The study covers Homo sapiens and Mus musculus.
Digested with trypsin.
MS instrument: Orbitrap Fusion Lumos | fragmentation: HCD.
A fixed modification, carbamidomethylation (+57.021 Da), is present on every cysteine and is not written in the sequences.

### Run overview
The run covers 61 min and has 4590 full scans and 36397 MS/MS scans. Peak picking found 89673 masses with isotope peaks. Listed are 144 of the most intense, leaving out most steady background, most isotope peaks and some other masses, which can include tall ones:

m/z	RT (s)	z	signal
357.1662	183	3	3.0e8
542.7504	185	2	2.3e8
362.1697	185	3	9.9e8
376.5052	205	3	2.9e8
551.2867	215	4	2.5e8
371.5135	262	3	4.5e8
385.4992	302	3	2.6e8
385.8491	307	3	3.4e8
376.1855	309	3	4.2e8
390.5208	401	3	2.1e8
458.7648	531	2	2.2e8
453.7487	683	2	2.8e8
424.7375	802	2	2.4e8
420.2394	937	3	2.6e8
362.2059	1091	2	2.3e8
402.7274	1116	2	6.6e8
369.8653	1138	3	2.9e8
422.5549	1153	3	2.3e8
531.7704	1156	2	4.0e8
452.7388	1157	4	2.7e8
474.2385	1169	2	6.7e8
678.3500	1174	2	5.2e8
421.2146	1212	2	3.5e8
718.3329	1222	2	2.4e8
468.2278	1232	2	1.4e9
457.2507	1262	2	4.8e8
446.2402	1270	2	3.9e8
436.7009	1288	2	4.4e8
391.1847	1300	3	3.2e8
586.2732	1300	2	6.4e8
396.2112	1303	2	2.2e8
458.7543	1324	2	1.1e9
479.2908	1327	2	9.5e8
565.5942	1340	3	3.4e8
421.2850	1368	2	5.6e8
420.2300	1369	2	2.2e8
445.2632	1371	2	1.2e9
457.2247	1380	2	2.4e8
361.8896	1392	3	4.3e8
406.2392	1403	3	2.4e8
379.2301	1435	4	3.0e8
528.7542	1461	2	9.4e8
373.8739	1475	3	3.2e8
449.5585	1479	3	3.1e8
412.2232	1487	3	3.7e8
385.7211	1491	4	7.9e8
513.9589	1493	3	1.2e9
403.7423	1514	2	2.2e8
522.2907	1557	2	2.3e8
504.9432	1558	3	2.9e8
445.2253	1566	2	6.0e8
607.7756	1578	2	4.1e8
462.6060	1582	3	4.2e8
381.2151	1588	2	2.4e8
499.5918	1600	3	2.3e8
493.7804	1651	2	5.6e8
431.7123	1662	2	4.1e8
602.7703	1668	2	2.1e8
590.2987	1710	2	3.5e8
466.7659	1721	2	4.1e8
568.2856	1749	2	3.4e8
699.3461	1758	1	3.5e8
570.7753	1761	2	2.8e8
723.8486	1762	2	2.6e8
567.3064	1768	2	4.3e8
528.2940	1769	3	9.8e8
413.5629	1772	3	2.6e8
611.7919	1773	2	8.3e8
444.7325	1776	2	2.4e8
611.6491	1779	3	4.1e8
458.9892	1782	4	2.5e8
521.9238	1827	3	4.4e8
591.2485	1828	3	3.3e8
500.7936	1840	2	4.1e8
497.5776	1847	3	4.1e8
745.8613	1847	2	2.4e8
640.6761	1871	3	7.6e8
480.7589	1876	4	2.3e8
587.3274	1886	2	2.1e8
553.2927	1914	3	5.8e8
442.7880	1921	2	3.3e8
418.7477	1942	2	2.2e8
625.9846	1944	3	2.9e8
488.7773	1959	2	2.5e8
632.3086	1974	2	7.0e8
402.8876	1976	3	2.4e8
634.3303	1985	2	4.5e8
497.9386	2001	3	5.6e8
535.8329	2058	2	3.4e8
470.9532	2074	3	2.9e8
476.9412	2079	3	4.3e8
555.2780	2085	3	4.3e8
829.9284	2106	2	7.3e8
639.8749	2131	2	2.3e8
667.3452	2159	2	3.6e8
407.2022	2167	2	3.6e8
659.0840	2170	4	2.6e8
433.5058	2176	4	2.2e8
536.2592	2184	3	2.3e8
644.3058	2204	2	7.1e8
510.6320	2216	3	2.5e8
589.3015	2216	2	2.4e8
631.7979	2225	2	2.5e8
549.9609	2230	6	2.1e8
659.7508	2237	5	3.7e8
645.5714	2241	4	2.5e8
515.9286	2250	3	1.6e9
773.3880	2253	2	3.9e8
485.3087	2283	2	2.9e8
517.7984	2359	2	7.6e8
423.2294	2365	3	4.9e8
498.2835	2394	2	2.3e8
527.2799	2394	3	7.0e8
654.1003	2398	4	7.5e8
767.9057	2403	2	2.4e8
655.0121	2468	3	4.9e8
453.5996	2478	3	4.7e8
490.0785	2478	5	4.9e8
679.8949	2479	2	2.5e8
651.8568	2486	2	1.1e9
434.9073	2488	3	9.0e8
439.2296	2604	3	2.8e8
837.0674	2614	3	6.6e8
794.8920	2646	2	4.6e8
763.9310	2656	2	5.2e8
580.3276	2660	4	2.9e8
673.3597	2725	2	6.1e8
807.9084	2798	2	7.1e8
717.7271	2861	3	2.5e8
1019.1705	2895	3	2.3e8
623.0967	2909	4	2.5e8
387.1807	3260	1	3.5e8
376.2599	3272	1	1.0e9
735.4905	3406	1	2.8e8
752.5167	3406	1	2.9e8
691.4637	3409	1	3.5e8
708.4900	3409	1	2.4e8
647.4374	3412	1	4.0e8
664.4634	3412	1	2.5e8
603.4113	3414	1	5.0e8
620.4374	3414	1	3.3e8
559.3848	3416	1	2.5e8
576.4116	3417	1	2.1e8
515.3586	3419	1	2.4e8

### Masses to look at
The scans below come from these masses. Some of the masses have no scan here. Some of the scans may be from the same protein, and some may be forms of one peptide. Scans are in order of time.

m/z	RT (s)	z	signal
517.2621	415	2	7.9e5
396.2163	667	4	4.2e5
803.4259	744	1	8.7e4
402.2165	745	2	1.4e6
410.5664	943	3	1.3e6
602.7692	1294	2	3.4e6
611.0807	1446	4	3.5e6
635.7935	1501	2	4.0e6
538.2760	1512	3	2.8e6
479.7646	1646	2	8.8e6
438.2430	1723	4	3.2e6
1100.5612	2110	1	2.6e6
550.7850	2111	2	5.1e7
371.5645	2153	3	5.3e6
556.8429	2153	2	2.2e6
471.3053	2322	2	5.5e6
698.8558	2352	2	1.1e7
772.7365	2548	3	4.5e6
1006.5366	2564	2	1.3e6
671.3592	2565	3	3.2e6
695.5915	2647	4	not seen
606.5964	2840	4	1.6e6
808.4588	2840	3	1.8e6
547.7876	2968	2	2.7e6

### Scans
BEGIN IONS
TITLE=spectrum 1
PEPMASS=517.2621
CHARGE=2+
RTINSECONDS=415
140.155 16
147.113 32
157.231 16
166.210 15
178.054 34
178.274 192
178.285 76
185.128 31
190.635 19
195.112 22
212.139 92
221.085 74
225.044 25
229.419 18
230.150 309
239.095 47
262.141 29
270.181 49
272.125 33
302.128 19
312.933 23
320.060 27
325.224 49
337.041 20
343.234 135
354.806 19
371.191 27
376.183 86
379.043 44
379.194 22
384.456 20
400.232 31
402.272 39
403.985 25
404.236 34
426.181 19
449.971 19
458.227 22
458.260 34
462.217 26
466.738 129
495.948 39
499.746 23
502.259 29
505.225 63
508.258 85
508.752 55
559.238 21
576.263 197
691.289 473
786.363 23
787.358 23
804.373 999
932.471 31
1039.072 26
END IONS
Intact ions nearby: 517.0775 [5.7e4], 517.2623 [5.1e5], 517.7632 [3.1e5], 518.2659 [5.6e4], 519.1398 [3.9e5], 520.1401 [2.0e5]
Interpreted peaks: y1 +K (147.113) | y2 +D (262.141) | y3 +N (376.183) | y4 +E (505.225) | y5 +A (576.263) | y6 +D (691.289) | y7 +I (804.373) | y8 +K (932.471) | y8++ (466.738) | b2 +TK (230.150) | b3 +I (343.234) | b4 +D (458.260) | y5-NH3 (559.238) | y7-H2O (786.363) | y8-NH3++ (458.227) | b2-H2O (212.139) | b3-H2O (325.224) | prec-H2O++ (508.258) | prec-NH3++ (508.752)
Proposed peptide: TKIDAENDK
Match probability: 0.99
Protein: Centlein (CNTLN, Q9NXG0)

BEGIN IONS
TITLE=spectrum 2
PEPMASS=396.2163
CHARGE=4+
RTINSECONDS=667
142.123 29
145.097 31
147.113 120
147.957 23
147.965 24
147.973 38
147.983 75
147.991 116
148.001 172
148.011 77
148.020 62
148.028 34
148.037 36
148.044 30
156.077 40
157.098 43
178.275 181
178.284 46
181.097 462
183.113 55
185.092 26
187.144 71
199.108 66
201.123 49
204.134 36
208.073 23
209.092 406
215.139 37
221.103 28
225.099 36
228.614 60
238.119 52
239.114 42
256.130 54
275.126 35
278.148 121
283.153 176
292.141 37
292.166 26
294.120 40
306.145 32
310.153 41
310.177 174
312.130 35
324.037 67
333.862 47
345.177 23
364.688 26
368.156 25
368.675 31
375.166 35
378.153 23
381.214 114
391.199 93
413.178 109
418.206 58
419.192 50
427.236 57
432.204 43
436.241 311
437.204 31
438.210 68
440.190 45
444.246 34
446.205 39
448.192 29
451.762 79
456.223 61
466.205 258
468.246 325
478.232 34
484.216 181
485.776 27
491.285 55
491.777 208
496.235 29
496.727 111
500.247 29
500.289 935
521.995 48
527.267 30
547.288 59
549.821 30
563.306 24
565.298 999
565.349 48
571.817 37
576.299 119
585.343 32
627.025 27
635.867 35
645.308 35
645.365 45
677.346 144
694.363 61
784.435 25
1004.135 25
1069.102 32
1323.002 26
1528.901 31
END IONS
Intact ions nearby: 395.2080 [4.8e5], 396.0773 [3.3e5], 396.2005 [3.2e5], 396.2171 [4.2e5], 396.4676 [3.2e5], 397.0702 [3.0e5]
Interpreted peaks: y1 +K (147.113) | y5 (645.365) | y7++ +TR (451.762) | y8++ +P (500.289) | y8+++ (333.862) | y9++ +V (549.821) | y10++ +A (585.343) | y11++ +T (635.867) | b3 +SSH (312.130) | b4 +T (413.178) | b5 +A (484.216) | b8++ +VPT (391.199) | b12+++ (436.241) | y6-NH3 (784.435) | y8-H2O++ (491.285) | y8-NH3++ (491.777) | b3-H2O (294.120) | b5-H2O (466.205) | a5 (456.223) | HTA-H2O internal (292.141) | HTA internal (310.153)
Proposed peptide: SSHTAVPTRVNREK
Match probability: 0.99
Protein: Centlein (CNTLN, Q9NXG0)

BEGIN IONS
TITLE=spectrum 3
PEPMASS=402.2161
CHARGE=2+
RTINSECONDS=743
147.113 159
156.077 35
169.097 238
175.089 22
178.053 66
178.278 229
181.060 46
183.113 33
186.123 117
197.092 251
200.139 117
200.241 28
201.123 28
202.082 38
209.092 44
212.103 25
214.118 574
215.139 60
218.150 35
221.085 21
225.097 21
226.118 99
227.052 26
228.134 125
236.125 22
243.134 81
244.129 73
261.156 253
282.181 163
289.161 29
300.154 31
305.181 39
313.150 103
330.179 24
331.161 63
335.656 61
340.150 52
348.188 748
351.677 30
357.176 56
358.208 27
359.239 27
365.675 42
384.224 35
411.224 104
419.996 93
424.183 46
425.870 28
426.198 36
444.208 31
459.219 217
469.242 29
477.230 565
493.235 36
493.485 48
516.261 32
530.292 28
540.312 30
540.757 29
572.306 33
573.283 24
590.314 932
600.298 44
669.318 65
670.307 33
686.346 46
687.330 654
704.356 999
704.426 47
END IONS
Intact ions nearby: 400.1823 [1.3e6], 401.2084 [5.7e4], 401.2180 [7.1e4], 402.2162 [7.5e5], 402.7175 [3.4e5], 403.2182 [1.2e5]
Interpreted peaks: y1 +K (147.113) | y2 +N (261.156) | y3 +S (348.188) | y4 +E (477.230) | y5 +L (590.314) | y6 +N (704.356) | b2 +VN (214.118) | y2-NH3 (244.129) | y3-H2O (330.179) | y3-NH3 (331.161) | y4-H2O (459.219) | y5-H2O (572.306) | y5-NH3 (573.283) | y6-H2O (686.346) | y6-NH3 (687.330) | b2-NH3 (197.092) | a2 (186.123) | NL-CO internal (200.139) | SN internal (202.082) | LE-CO internal (215.139) | NL internal (228.134) | LE internal (243.134) | NLE internal (357.176) | NLES internal (444.208)
Proposed peptide: VNLESNK
Match probability: 0.99
Protein: Centlein (CNTLN, Q9NXG0)

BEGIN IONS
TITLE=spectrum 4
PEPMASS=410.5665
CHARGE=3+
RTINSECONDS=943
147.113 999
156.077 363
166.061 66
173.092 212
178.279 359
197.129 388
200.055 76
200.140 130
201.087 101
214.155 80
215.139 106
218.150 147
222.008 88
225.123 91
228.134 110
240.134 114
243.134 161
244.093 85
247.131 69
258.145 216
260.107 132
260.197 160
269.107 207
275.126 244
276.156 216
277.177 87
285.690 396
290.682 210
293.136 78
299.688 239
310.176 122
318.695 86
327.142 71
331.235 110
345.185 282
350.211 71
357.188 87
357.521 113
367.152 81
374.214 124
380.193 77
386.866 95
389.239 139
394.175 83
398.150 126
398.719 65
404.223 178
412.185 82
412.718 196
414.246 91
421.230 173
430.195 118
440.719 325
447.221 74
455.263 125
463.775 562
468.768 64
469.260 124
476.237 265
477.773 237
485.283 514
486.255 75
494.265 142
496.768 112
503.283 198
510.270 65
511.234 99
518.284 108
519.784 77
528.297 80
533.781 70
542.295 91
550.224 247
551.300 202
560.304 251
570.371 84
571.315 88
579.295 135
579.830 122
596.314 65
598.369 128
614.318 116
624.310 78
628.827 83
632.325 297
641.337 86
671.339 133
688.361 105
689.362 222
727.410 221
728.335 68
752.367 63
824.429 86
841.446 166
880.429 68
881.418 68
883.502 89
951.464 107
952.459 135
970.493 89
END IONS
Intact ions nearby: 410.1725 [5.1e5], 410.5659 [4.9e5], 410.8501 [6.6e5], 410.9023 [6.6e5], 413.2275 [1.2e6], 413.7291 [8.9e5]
Interpreted peaks: y1 +K (147.113) | y2 +E (276.156) | y3 +L (389.239) | y4 +N (503.283) | y5 +E (632.325) | y9++ (579.830) | b2 +AE (201.087) | b3 +R (357.188) | b4 +K (485.283) | b5 +I (598.369) | b5++ (299.688) | b6 +E (727.410) | b7 +N (841.446) | b7++ (421.230) | b8++ +L (477.773) | b9++ +E (542.295) | y2-H2O (258.145) | y4-NH3 (486.255) | y5-H2O (614.318) | y9-NH3++ (571.315) | b5-H2O++ (290.682) | b7-NH3 (824.429) | b7-NH3++ (412.718) | b8-H2O++ (468.768) | b8-NH3++ (469.260) | b9-NH3++ (533.781) | a2 (173.092) | a5 (570.371) | ERK internal (414.246)
Proposed peptide: AERKIENLEK
Match probability: 0.99
Protein: Centlein (CNTLN, Q9NXG0)

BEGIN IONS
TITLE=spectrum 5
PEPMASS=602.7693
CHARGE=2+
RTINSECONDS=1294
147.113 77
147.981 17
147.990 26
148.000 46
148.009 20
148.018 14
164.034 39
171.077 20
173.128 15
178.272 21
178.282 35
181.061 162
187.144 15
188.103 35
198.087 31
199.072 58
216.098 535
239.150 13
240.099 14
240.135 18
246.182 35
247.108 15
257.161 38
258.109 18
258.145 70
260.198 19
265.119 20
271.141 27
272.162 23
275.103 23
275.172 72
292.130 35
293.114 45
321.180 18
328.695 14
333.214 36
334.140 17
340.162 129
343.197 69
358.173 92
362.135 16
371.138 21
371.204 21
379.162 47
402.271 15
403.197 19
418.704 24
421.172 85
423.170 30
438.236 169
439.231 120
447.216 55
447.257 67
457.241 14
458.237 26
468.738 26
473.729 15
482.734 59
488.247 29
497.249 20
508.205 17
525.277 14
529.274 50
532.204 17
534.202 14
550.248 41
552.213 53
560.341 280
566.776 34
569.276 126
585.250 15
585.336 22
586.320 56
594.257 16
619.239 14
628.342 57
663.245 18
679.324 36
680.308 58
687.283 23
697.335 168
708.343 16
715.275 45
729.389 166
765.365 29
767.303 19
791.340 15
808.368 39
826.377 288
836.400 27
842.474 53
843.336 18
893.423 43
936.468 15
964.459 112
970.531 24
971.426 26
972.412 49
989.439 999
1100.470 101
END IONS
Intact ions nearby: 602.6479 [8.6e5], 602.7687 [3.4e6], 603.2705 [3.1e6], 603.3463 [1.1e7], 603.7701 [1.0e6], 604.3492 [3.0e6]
Interpreted peaks: y1 +K (147.113) | y2 +Q (275.172) | y3 +Y (438.236) | y4 +M (569.276) | y5 +Q (697.335) | y6 +E (826.377) | y7 +Y (989.439) | b2 +SQ (216.098) | b3 +Y (379.162) | b4 +E (508.205) | b6 +QM (767.303) | y2-H2O (257.161) | y2-NH3 (258.145) | y5-NH3 (680.308) | y6-H2O (808.368) | y7-H2O (971.426) | y7-NH3 (972.412) | y8-NH3 (1100.470) | y8-H2O++ (550.248) | b2-H2O (198.087) | b2-NH3 (199.072) | b3-NH3 (362.135) | b5-NH3 (619.239) | a2 (188.103) | prec-NH3++ (594.257) | EQ-H2O internal (240.099) | EQ internal (258.109) | YE-CO internal (265.119) | YE-H2O internal (275.103) | QY internal (292.130) | YE internal (293.114) | QYE internal (421.172) | QMY internal (423.170) | YEQM internal (552.213)
Proposed peptide: SQYEQMYQK
Match probability: 0.99
Protein: Centlein (CNTLN, Q9NXG0)

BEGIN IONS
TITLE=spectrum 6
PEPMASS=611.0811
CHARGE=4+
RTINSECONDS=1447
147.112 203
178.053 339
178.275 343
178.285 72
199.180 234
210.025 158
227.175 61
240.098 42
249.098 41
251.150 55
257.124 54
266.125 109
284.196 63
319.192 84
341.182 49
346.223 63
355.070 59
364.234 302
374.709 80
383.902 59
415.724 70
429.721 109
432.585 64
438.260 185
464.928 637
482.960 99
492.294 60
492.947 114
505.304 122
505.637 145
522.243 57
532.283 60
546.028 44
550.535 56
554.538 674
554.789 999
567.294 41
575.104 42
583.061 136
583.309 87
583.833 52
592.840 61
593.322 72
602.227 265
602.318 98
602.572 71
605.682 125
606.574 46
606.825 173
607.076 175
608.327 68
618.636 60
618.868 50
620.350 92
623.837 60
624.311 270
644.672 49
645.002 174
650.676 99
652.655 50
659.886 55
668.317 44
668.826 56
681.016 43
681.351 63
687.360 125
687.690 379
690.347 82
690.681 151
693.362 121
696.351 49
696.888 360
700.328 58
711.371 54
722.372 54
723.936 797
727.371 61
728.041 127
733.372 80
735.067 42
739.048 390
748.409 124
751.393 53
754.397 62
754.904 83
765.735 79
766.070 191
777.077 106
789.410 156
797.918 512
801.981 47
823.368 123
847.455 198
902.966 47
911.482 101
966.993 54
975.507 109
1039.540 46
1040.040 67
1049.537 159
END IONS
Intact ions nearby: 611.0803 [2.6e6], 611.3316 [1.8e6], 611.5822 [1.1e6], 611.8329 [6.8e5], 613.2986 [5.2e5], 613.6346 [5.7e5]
Interpreted peaks: y1 +K (147.112) | y11++ (696.888) | y11+++ (464.928) | y12++ +D (754.397) | y13++ +S (797.918) | y13+++ (532.283) | y14++ +V (847.455) | y15++ +Q (911.482) | y16++ +Q (975.507) | y16+++ (650.676) | y17++ +Q (1039.540) | y17+++ (693.362) | y18+++ +H (739.048) | y18++++ (554.538) | b2 +LL (227.175) | b3 +H (364.234) | b4 +Q (492.294) | b5 +Q (620.350) | b6 +Q (748.409) | b6++ (374.709) | b9 +VSD (1049.537) | b18+++ (728.041) | b19+++ +I (765.735) | y13-NH3++ (789.410) | y15-NH3++ (902.966) | y16-NH3++ (966.993) | b3-H2O (346.223) | a2 (199.180) | prec-H2O++++ (606.574) | prec-NH3++++ (606.825) | HQQQ internal (522.243) | y18++++ isotope (554.789) | prec-NH3++++ isotope (607.076) | y12++ isotope (754.904) | b19+++ isotope (766.070) | y17++ isotope (1040.040)
Proposed peptide: LLHQQQVSDQRFQTSRQTIK
Match probability: 0.99
Protein: Centlein (CNTLN, Q9NXG0)

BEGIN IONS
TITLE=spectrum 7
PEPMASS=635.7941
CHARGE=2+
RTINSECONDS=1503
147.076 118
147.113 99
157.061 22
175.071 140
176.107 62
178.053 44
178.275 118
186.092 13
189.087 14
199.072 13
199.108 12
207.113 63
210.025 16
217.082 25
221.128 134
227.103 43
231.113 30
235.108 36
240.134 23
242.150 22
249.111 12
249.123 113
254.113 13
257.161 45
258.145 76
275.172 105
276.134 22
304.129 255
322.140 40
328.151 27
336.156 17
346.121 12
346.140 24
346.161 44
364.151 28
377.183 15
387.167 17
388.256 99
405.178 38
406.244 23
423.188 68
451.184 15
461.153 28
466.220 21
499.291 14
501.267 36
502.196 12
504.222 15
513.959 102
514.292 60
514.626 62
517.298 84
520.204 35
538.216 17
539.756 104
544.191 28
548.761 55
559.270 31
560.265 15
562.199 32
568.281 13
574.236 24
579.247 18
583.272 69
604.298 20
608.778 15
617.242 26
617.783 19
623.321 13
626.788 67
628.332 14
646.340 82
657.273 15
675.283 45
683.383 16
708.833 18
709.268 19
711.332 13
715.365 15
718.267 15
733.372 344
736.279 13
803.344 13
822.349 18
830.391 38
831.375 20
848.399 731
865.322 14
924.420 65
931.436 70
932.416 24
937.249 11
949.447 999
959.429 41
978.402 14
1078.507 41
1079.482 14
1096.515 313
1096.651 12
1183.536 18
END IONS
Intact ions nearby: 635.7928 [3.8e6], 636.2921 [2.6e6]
Interpreted peaks: y1 +K (147.113) | y2 +Q (275.172) | y3 +L (388.256) | y4 +E (517.298) | y5 +E (646.340) | y6 +S (733.372) | y7 +D (848.399) | y8 +T (949.447) | y9 +F (1096.515) | y9++ (548.761) | y10 +S (1183.536) | b2 +SS (175.071) | b3 +F (322.140) | b4 +T (423.188) | b5 +D (538.216) | y2-H2O (257.161) | y2-NH3 (258.145) | y4-H2O (499.291) | y5-H2O (628.332) | y6-H2O (715.365) | y7-H2O (830.391) | y7-NH3 (831.375) | y8-H2O (931.436) | y8-NH3 (932.416) | y8-H2O++ (466.220) | y9-H2O (1078.507) | y9-NH3 (1079.482) | y9-H2O++ (539.756) | y10-H2O++ (583.272) | b2-H2O (157.061) | b3-H2O (304.129) | b4-H2O (405.178) | b5-H2O (520.204) | b7-H2O (736.279) | b8-H2O (865.322) | b9-H2O (978.402) | a2 (147.076) | prec-H2O++ (626.788) | TD-CO internal (189.087) | TD-H2O internal (199.072) | SF-CO internal (207.113) | TD internal (217.082) | FT-CO internal (221.128) | FT-H2O internal (231.113) | SF internal (235.108) | LQ internal (242.150) | FT internal (249.123) | SFT internal (336.156) | SEE internal (346.121) | FTD-H2O internal (346.140) | FTD internal (364.151) | SFTD internal (451.184) | DSEE internal (461.153)
Proposed peptide: SSFTDSEELQK
Match probability: 0.99
Protein: Centlein (CNTLN, Q9NXG0)

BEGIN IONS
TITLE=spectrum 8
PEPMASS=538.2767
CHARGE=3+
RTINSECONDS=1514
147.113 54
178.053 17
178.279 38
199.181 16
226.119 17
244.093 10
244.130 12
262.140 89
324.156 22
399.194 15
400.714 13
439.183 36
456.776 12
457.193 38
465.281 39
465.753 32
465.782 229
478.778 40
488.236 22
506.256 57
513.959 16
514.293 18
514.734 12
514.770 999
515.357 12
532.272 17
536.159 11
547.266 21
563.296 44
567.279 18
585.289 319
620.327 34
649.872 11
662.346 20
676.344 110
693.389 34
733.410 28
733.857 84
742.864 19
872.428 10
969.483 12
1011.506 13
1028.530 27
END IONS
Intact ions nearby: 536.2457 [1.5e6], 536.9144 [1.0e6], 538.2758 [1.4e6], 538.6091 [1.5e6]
Interpreted peaks: y1 +K (147.113) | y2 +D (262.140) | y4 +PE (488.236) | y5 +P (585.289) | b5 (547.266) | b7++ +PR (400.714) | b9 +LD (1028.530) | b9++ (514.770) | b10++ +P (563.296) | b12++ +PE (676.344) | b13++ +D (733.857) | y2-H2O (244.130) | y5-H2O (567.279) | b9-NH3 (1011.506) | b9-NH3++ (506.256) | prec-H2O+++ (532.272) | PPE internal (324.156) | DPPE internal (439.183)
Proposed peptide: RASTMPRLDPPEDK
Match probability: 0.99
Protein: Pre-mRNA-splicing factor RBM22 (RBM22, Q9NW64)

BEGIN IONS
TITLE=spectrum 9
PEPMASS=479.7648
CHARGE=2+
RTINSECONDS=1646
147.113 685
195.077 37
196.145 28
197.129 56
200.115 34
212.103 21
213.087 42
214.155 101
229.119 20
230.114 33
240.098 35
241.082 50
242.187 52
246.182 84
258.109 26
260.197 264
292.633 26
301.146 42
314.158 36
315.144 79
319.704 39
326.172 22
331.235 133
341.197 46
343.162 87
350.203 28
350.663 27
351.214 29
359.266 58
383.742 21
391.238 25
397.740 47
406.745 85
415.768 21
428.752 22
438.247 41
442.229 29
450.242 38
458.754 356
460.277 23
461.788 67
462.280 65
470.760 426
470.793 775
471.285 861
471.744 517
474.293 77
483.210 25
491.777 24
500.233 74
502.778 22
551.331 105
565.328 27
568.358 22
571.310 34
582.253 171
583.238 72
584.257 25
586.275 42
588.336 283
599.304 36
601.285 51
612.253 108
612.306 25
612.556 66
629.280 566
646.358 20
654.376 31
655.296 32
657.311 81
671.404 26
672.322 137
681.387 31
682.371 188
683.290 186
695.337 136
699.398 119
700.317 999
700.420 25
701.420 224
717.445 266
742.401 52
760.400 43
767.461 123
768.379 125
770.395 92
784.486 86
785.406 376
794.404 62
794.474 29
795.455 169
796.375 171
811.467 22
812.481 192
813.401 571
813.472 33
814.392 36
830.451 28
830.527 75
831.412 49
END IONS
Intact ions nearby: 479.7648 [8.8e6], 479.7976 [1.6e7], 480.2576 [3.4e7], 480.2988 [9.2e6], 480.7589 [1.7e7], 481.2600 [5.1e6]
Interpreted peaks: y1 +K (147.113) | y2 +V (246.182) | y3 +L (359.266) | y4 +D (474.293) | y5 +N (588.336) | y6 +I (701.420) | y6++ (351.214) | b2 +QE (258.109) | y5-NH3 (571.310) | b2-H2O (240.098) | b2-NH3 (241.082) | b5-H2O (582.253) | b5-NH3 (583.238) | b6-H2O (695.337) | b7-H2O (794.404) | a2 (230.114) | prec-H2O++ (470.760) | IND internal (343.162) | NDLV internal (442.229)
Proposed peptide: QEINDLVK
Match probability: 0.99
Protein: Centlein (CNTLN, Q9NXG0)
Looks chimeric with: QLGRIMLK (2+), giving y2 (260.197) | y3 (391.238) | b5 (568.358) | b6 (699.398) | y6 (717.445) | b7 (812.481) | y7 (830.527)

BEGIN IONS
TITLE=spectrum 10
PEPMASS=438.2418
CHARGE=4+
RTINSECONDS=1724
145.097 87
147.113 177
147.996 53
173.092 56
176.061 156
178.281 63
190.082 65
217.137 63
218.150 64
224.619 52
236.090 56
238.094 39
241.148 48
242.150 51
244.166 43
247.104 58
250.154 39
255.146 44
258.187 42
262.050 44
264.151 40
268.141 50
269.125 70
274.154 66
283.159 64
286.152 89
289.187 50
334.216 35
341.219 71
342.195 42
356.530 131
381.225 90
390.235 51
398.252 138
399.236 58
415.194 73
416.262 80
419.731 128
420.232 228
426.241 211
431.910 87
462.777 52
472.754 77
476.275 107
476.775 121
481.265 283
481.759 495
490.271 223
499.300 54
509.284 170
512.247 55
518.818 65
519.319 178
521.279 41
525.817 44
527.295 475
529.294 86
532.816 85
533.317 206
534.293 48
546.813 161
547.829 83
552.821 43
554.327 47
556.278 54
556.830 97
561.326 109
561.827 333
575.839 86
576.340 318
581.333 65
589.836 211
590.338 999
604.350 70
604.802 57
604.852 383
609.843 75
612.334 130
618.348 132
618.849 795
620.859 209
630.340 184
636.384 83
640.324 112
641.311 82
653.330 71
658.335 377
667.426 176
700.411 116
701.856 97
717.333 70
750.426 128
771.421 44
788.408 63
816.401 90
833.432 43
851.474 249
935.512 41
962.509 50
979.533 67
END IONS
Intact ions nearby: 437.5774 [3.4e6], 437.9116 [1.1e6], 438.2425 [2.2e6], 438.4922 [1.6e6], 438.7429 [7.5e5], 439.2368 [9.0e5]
Interpreted peaks: y1 +K (147.113) | y5 (636.384) | y6 +N (750.426) | y7 +T (851.474) | y7++ (426.241) | y8 +Q (979.533) | y8++ (490.271) | y9++ +L (546.813) | y10++ +M (612.334) | b2 +ER (286.152) | b3 +L (399.236) | b4 +Q (527.295) | b4++ (264.151) | b5 +M (658.335) | b6 +L (771.421) | y8-NH3 (962.509) | y8-H2O++ (481.265) | y8-NH3++ (481.759) | b2-H2O (268.141) | b2-NH3 (269.125) | b3-H2O (381.225) | b4-H2O (509.284) | b4-H2O++ (255.146) | b5-H2O (640.324) | b5-NH3 (641.311) | a4 (499.300) | a5 (630.340) | RLQ internal (398.252) | RLQM internal (529.294)
Proposed peptide: ERLQMLQTNYRAVK
Match probability: 0.99
Protein: Centlein (CNTLN, Q9NXG0)

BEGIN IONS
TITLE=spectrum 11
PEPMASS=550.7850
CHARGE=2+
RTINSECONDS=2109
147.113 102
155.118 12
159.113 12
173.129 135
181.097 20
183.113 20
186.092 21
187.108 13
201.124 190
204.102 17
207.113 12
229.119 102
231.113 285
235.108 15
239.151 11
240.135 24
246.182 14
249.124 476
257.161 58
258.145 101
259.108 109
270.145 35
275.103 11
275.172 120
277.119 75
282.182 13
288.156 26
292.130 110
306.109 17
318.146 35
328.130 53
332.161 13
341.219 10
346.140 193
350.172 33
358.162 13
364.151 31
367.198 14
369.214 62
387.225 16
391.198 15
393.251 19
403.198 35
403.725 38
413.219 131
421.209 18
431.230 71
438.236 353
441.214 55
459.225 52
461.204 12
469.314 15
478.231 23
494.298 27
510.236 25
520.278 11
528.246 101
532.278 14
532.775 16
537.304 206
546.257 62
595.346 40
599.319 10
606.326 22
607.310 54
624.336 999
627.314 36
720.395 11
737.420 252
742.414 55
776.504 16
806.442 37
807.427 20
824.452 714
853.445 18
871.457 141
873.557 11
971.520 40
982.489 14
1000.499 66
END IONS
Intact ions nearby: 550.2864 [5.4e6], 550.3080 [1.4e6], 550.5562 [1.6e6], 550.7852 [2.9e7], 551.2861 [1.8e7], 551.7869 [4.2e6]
Interpreted peaks: y1 +K (147.113) | y2 +V (246.182) | y3 +F (393.251) | y4 +T (494.298) | y5 +T (595.346) | y6 +F (742.414) | y7 +E (871.457) | y8 +E (1000.499) | b2 +VE (229.119) | b3 +E (358.162) | y7-H2O (853.445) | y8-H2O (982.489) | a2 (201.124)
Proposed peptide: VEEFTTFVK with an M+1 precursor
Match probability: 0.90
Protein: Centlein (CNTLN, Q9NXG0)

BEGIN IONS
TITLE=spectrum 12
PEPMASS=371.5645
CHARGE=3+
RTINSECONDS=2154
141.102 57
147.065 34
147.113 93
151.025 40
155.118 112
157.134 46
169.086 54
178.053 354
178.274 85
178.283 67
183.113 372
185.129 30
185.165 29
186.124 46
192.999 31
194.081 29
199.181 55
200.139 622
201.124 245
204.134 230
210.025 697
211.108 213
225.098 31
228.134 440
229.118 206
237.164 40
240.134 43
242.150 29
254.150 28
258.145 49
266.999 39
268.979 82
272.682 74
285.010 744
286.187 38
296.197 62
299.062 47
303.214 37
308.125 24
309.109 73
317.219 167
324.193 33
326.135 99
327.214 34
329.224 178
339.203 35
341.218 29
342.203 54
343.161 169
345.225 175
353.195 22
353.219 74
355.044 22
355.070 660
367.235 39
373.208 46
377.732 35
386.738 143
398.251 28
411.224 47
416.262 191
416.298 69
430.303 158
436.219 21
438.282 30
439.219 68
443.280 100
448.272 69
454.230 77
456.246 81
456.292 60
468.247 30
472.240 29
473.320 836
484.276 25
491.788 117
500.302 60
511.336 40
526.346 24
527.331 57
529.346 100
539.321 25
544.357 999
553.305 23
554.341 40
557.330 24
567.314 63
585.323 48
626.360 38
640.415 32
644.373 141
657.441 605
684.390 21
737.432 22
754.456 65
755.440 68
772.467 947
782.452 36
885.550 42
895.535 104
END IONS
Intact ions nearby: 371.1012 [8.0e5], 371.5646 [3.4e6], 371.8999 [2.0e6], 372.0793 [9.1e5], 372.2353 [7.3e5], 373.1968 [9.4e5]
Interpreted peaks: y1 +K (147.113) | y2 +R (303.214) | y3 +L (416.298) | y4 +G (473.320) | y4++ (237.164) | y5 +A (544.357) | y5++ (272.682) | y6 +L (657.441) | y6++ (329.224) | y7 +D (772.467) | y7++ (386.738) | y8 +L (885.550) | y8++ (443.280) | y9++ +N (500.302) | b2 +LN (228.134) | b3 +L (341.218) | b4 +D (456.246) | y2-NH3 (286.187) | y4-NH3 (456.292) | y5-NH3 (527.331) | y6-NH3 (640.415) | y7-H2O (754.456) | y7-NH3 (755.440) | y7-H2O++ (377.732) | y9-NH3++ (491.788) | b2-NH3 (211.108) | b3-NH3 (324.193) | b4-NH3 (439.219) | a2 (200.139) | LA-CO internal (157.134) | LA internal (185.129) | LD-CO internal (201.124) | LD internal (229.118) | LAG internal (242.150) | GLR internal (327.214) | LDL internal (342.203) | NLD internal (343.161) | AGLR internal (398.251)
Proposed peptide: LNLDLAGLRK
Match probability: 0.99
Protein: Centlein (CNTLN, Q9NXG0)

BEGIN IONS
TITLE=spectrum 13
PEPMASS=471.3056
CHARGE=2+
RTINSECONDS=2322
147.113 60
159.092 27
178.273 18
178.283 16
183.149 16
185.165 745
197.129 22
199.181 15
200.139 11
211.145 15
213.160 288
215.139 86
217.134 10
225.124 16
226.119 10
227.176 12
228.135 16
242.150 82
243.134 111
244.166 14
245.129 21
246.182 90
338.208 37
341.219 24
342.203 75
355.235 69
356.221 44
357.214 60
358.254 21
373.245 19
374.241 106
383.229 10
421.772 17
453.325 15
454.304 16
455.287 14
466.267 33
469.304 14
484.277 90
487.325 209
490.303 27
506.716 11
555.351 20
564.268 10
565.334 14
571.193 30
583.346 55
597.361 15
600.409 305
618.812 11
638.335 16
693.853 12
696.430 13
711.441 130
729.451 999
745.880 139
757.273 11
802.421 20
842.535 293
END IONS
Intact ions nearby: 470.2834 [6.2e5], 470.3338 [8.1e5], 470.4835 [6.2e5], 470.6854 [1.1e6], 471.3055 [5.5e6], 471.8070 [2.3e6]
Interpreted peaks: y1 +K (147.113) | y2 +V (246.182) | y3 +Q (374.241) | y4 +L (487.325) | y4++ (244.166) | y5 +I (600.409) | y6 +E (729.451) | y7 +L (842.535) | y7++ (421.772) | b2 +VL (213.160) | b3 +E (342.203) | b4 +I (455.287) | b6 +LQ (696.430) | y3-NH3 (357.214) | y6-H2O (711.441) | y6-H2O++ (356.221) | a2 (185.165) | IL-CO internal (199.181) | QV-CO internal (200.139) | LE-CO internal (215.139) | LE-H2O internal (225.124) | IL internal (227.176) | QV internal (228.135) | LQ internal (242.150) | LE internal (243.134) | LQV internal (341.219) | ILQ internal (355.235) | ILQV internal (454.304) | LEIL internal (469.304) | EILQ internal (484.277)
Proposed peptide: VLEILQVK
Match probability: 0.99
Protein: Centlein (CNTLN, Q9NXG0)

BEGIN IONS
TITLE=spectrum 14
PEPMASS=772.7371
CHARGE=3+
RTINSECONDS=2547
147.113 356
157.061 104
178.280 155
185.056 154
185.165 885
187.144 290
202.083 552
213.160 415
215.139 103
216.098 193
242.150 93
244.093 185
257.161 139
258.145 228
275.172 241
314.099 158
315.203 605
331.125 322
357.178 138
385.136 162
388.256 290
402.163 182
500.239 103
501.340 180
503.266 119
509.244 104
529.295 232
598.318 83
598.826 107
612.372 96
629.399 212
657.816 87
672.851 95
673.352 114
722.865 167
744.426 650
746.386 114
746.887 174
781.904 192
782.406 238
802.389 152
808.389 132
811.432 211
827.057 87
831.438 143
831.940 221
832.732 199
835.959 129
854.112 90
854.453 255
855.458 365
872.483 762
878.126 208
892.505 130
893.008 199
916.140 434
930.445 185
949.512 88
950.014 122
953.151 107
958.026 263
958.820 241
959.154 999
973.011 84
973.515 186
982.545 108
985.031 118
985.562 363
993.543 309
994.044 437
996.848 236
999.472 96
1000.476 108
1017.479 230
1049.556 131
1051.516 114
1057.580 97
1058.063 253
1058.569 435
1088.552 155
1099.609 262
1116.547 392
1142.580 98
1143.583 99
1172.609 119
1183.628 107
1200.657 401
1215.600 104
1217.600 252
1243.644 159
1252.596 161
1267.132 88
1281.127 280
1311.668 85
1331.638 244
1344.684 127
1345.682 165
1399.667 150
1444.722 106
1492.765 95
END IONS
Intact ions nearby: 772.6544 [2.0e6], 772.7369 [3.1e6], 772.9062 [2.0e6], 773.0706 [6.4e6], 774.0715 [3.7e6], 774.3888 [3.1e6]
Interpreted peaks: y1 +K (147.113) | y2 +Q (275.172) | y3 +L (388.256) | y4 +L (501.340) | y5 +Q (629.399) | y5++ (315.203) | y6 +D (744.426) | y7 +Q (872.483) | y8 +L (985.562) | y9 +N (1099.609) | y10 +T (1200.657) | y14++ (835.959) | y15++ +L (892.505) | y16++ +M (958.026) | y17++ +A (993.543) | y18++ +E (1058.063) | b2 +SN (202.083) | b3 +E (331.125) | b4 +A (402.163) | b7 +MLR (802.389) | b8 +Q (930.445) | b9 +S (1017.479) | b9++ (509.244) | b10 +V (1116.547) | b11 +T (1217.600) | b12 +N (1331.638) | b13 +L (1444.722) | b13++ (722.865) | y2-H2O (257.161) | y2-NH3 (258.145) | y5-NH3 (612.372) | y7-NH3 (855.458) | y10-NH3 (1183.628) | y16-NH3++ (949.512) | y17-NH3++ (985.031) | y18-NH3++ (1049.556) | b2-NH3 (185.056) | b3-NH3 (314.099) | b4-NH3 (385.136) | b9-H2O (999.472) | b9-H2O++ (500.239) | b12-NH3++ (657.816) | a10 (1088.552) | QS internal (216.098) | LQ internal (242.150) | NE internal (244.093) | LQD internal (357.178) | MLRQ internal (529.295) | y15++ isotope (893.008) | y16-NH3++ isotope (950.014) | y17++ isotope (994.044) | b9-H2O isotope (1000.476) | y18++ isotope (1058.569)
Proposed peptide: SNEAMLRQSVTNLQDQLLQK
Match probability: 0.99
Protein: Centlein (CNTLN, Q9NXG0)
Looks chimeric with: VLENAEGARTTPSVVAFTADGERLVGMPAK (4+), giving b2 (213.160) | y5 (503.266) | y10 (1057.580) | b11 (1142.580) | y11 (1172.609) | y12 (1243.644)

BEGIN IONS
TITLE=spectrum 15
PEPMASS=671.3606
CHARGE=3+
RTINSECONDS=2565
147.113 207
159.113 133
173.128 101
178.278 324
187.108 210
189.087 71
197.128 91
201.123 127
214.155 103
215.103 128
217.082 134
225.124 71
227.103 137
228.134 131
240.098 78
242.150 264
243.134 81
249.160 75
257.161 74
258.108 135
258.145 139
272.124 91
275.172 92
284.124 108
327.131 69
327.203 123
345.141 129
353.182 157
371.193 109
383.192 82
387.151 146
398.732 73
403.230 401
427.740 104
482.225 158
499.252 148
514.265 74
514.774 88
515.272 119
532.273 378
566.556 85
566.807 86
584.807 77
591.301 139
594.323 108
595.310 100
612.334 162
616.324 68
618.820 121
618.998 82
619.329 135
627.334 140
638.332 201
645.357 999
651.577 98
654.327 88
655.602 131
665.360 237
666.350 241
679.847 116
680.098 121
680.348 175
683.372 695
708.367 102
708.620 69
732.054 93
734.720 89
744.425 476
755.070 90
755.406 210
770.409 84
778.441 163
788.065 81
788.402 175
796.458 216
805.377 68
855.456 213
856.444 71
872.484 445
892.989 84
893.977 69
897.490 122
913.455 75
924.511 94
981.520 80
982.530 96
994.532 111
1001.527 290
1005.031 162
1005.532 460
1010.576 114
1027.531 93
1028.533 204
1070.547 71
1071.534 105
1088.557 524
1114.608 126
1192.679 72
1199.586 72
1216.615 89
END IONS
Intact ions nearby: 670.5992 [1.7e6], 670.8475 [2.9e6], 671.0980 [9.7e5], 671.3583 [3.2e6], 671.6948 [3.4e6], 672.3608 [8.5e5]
Interpreted peaks: y1 +K (147.113) | y2 +Q (275.172) | y4 +GA (403.230) | y5 +E (532.273) | y6 +L (645.357) | y7 +V (744.425) | y8 +Q (872.484) | y9 +E (1001.527) | y10 +S (1088.557) | y11 +Q (1216.615) | y12++ +L (665.360) | b2 +QL (242.150) | b4 +QE (499.252) | b5 +L (612.334) | b6 +A (683.372) | b7 +L (796.458) | b8 +Q (924.511) | y2-H2O (257.161) | y2-NH3 (258.145) | y5-H2O (514.265) | y8-NH3 (855.456) | y8-H2O++ (427.740) | y10-H2O (1070.547) | y10-NH3 (1071.534) | y11-NH3 (1199.586) | b2-NH3 (225.124) | b3-NH3 (353.182) | b4-NH3 (482.225) | b5-H2O (594.323) | b5-NH3 (595.310) | b6-NH3 (666.350) | b7-H2O (778.441) | a2 (214.155) | SE-CO internal (189.087) | SE internal (217.082) | QV internal (228.134) | QE-H2O internal (240.098) | EL internal (243.134) | QE internal (258.108) | QSE-H2O internal (327.131) | QSE internal (345.141) | LQE internal (371.193)
Proposed peptide: QLQELALQSEQVLEGAQK
Match probability: 0.99
Protein: Centlein (CNTLN, Q9NXG0)

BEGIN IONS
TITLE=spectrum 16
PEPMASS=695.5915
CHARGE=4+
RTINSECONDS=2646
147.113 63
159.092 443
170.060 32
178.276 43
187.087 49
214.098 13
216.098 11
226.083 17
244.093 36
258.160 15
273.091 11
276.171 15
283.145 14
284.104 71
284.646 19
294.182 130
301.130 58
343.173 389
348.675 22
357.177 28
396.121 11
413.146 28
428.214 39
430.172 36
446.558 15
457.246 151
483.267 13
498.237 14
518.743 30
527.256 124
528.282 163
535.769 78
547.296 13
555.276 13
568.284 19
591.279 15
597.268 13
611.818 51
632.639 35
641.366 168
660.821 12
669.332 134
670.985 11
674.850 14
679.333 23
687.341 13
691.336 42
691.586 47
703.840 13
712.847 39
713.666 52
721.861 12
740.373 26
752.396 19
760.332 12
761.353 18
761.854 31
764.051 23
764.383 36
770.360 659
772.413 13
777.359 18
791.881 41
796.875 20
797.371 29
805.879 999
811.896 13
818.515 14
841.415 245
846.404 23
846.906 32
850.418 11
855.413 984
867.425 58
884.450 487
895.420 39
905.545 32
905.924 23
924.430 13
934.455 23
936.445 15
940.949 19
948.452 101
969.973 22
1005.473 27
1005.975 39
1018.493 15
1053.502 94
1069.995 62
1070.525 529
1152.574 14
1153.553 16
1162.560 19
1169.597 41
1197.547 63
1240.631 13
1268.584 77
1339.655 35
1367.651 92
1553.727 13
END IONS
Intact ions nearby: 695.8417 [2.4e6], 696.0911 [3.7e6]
Interpreted peaks: y1 +K (147.113) | y2 +F (294.182) | y3 +Y (457.246) | y4 +A (528.282) | y5 +L (641.366) | y7 +NE (884.450) | y8 +W (1070.525) | y8++ (535.769) | y9 +V (1169.597) | y10 +A (1240.631) | b3 +RAD (343.173) | b5 +PQ (568.284) | b5++ (284.646) | b6++ +Q (348.675) | b8++ +LR (483.267) | b9++ +Q (547.296) | b10++ +E (611.818) | b11++ +D (669.332) | b11+++ (446.558) | b12++ +S (712.847) | b13++ +D (770.360) | b14++ +A (805.879) | b15++ +V (855.413) | b16++ +W (948.452) | b16+++ (632.639) | b17++ +N (1005.473) | b18++ +E (1069.995) | b18+++ (713.666) | y2-H2O (276.171) | y6-H2O (752.396) | y7-NH3 (867.425) | y8-NH3 (1053.502) | y8-NH3++ (527.256) | y9-NH3 (1152.574) | b11-NH3++ (660.821) | b12-H2O++ (703.840) | b13-H2O++ (761.353) | b13-NH3++ (761.854) | b14-H2O++ (796.875) | b14-NH3++ (797.371) | b15-H2O++ (846.404) | b15-NH3++ (846.906) | b20-NH3++ (1153.553) | prec-NH3++++ (691.336) | NE-CO internal (216.098) | NE-H2O internal (226.083) | NE internal (244.093) | WN internal (301.130) | NEL internal (357.177) | NELA internal (428.214) | WNE internal (430.172) | W immonium (159.092) | prec-NH3++++ isotope (691.586) | b17++ isotope (1005.975)
Proposed peptide: RADPQQLRQEDSDAVWNELAYFK
Match probability: 0.99
Protein: Centlein (CNTLN, Q9NXG0)

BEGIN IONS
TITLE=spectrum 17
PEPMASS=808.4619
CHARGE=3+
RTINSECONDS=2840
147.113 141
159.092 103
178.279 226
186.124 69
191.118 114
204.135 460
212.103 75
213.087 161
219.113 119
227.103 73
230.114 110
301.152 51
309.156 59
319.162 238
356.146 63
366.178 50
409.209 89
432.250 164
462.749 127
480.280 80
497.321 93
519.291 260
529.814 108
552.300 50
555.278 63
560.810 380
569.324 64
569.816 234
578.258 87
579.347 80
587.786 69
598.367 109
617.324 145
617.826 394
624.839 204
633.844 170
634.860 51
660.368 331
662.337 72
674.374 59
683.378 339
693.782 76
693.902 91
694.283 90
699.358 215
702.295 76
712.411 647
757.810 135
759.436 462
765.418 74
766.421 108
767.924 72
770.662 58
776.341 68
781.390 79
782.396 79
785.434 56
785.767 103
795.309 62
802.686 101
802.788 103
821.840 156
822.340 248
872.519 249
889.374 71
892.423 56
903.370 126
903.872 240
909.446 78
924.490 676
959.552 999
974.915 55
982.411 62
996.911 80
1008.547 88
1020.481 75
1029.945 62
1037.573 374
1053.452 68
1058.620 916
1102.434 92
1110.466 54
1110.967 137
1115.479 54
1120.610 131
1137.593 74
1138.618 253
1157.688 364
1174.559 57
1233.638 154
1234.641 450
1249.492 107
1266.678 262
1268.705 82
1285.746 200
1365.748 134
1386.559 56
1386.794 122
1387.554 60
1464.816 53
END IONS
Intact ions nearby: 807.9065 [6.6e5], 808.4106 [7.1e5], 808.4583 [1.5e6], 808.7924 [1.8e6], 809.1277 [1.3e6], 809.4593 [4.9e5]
Interpreted peaks: y1 +K (147.113) | y5 (660.368) | y6 +V (759.436) | y7 +L (872.519) | y8 +S (959.552) | y8++ (480.280) | y9 +V (1058.620) | y9++ (529.814) | y10 +V (1157.688) | y10++ (579.347) | y11 +Q (1285.746) | y12 +T (1386.794) | y12++ (693.902) | b4 (497.321) | b5 +T (598.367) | b6 +N (712.411) | b8 +PD (924.490) | b8++ (462.749) | b9 +L (1037.573) | b9++ (519.291) | b10 +T (1138.618) | b10++ (569.816) | b11 +Q (1266.678) | b11++ (633.844) | b12 +V (1365.748) | b12++ (683.378) | b13 +V (1464.816) | y11-NH3++ (634.860) | b3-NH3++ (191.118) | b10-H2O (1120.610) | b10-H2O++ (560.810) | b11-H2O++ (624.839) | b12-H2O++ (674.374) | prec-NH3+++ (802.788) | NP internal (212.103) | PD internal (213.087) | TQ internal (230.114) | PDLTQ internal (555.278)
Proposed peptide: RLQVTNPDLTQVVSLVVEREK
Match probability: 0.99
Protein: Centlein (CNTLN, Q9NXG0)

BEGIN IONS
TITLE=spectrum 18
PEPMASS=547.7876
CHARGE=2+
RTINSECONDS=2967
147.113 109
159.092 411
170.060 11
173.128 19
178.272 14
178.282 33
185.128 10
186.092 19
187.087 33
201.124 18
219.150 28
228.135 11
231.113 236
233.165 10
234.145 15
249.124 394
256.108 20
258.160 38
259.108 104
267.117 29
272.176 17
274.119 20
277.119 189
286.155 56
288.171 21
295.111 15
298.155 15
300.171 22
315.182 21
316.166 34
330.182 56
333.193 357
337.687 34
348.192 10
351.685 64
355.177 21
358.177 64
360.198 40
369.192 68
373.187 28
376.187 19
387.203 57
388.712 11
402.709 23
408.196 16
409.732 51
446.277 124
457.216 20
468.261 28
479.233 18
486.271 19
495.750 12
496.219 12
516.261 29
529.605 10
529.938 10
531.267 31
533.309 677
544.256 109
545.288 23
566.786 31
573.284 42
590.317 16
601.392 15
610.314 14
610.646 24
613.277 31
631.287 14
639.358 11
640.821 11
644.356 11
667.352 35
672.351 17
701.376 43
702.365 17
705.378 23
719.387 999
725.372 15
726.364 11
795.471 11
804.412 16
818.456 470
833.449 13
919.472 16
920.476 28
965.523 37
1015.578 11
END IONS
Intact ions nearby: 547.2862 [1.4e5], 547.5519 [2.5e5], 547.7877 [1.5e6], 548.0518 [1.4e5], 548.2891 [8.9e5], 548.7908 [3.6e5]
Interpreted peaks: y1 +K (147.113) | y2 +W (333.193) | y3 +L (446.277) | y4 +S (533.309) | y5 +W (719.387) | y5++ (360.198) | y6 +V (818.456) | y6++ (409.732) | y7 +F (965.523) | b2 +EF (277.119) | b3 +V (376.187) | y2-H2O (315.182) | y2-NH3 (316.166) | y5-H2O (701.376) | y5-NH3 (702.365) | y5-NH3++ (351.685) | b2-H2O (259.108) | b3-H2O (358.177) | b4-H2O (544.256) | b5-H2O (631.287) | a2 (249.124) | a3 (348.192) | SL-CO internal (173.128) | SL internal (201.124) | WS-H2O internal (256.108) | VW-CO internal (258.160) | LW-CO internal (272.176) | WS internal (274.119) | VW internal (286.155) | LW internal (300.171) | VWS-H2O internal (355.177) | WSL-H2O internal (369.192) | VWS internal (373.187) | WSL internal (387.203) | VWSL internal (486.271) | WSLW internal (573.284) | W immonium (159.092)
Proposed peptide: EFVWSLWK
Match probability: 0.99
Protein: Centlein (CNTLN, Q9NXG0)

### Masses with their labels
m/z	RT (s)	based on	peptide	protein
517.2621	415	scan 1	TKIDAENDK	CNTLN
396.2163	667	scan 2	SSHTAVPTRVNREK	CNTLN
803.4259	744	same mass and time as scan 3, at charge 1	VNLESNK	CNTLN
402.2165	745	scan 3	VNLESNK	CNTLN
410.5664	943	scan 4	AERKIENLEK	CNTLN
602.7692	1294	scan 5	SQYEQMYQK	CNTLN
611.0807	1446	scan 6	LLHQQQVSDQRFQTSRQTIK	CNTLN
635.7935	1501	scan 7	SSFTDSEELQK	CNTLN
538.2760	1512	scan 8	RASTMPRLDPPEDK	RBM22
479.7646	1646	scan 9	QEINDLVK	CNTLN
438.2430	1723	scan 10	ERLQMLQTNYRAVK	CNTLN
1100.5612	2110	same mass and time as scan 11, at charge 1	VEEFTTFVK with an M+1 precursor	CNTLN
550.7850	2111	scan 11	VEEFTTFVK with an M+1 precursor	CNTLN
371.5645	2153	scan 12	LNLDLAGLRK	CNTLN
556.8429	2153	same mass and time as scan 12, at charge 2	LNLDLAGLRK	CNTLN
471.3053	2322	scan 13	VLEILQVK	CNTLN
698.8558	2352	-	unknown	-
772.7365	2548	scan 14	SNEAMLRQSVTNLQDQLLQK	CNTLN
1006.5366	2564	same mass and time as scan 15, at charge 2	QLQELALQSEQVLEGAQK	CNTLN
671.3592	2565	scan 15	QLQELALQSEQVLEGAQK	CNTLN
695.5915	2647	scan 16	RADPQQLRQEDSDAVWNELAYFK	CNTLN
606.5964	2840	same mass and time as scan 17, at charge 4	RLQVTNPDLTQVVSLVVEREK	CNTLN
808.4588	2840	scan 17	RLQVTNPDLTQVVSLVVEREK	CNTLN
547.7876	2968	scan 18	EFVWSLWK	CNTLN

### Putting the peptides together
- Scans 1, 2, 3, 4, 5, 6, 7, 9, 10, 11, 12, 13, 14, 15, 16, 17 and 18: 17 peptides of Centlein (CNTLN, Q9NXG0). These scans cover residues 124-152, 162-169, 185-192, 396-415, 520-530, 534-543, 564-577, 597-619, 955-968, 1019-1038, 1040-1049, 1159-1165, 1207-1215, 1251-1268, 1277-1285 and 1352-1360 of its 1405 residues.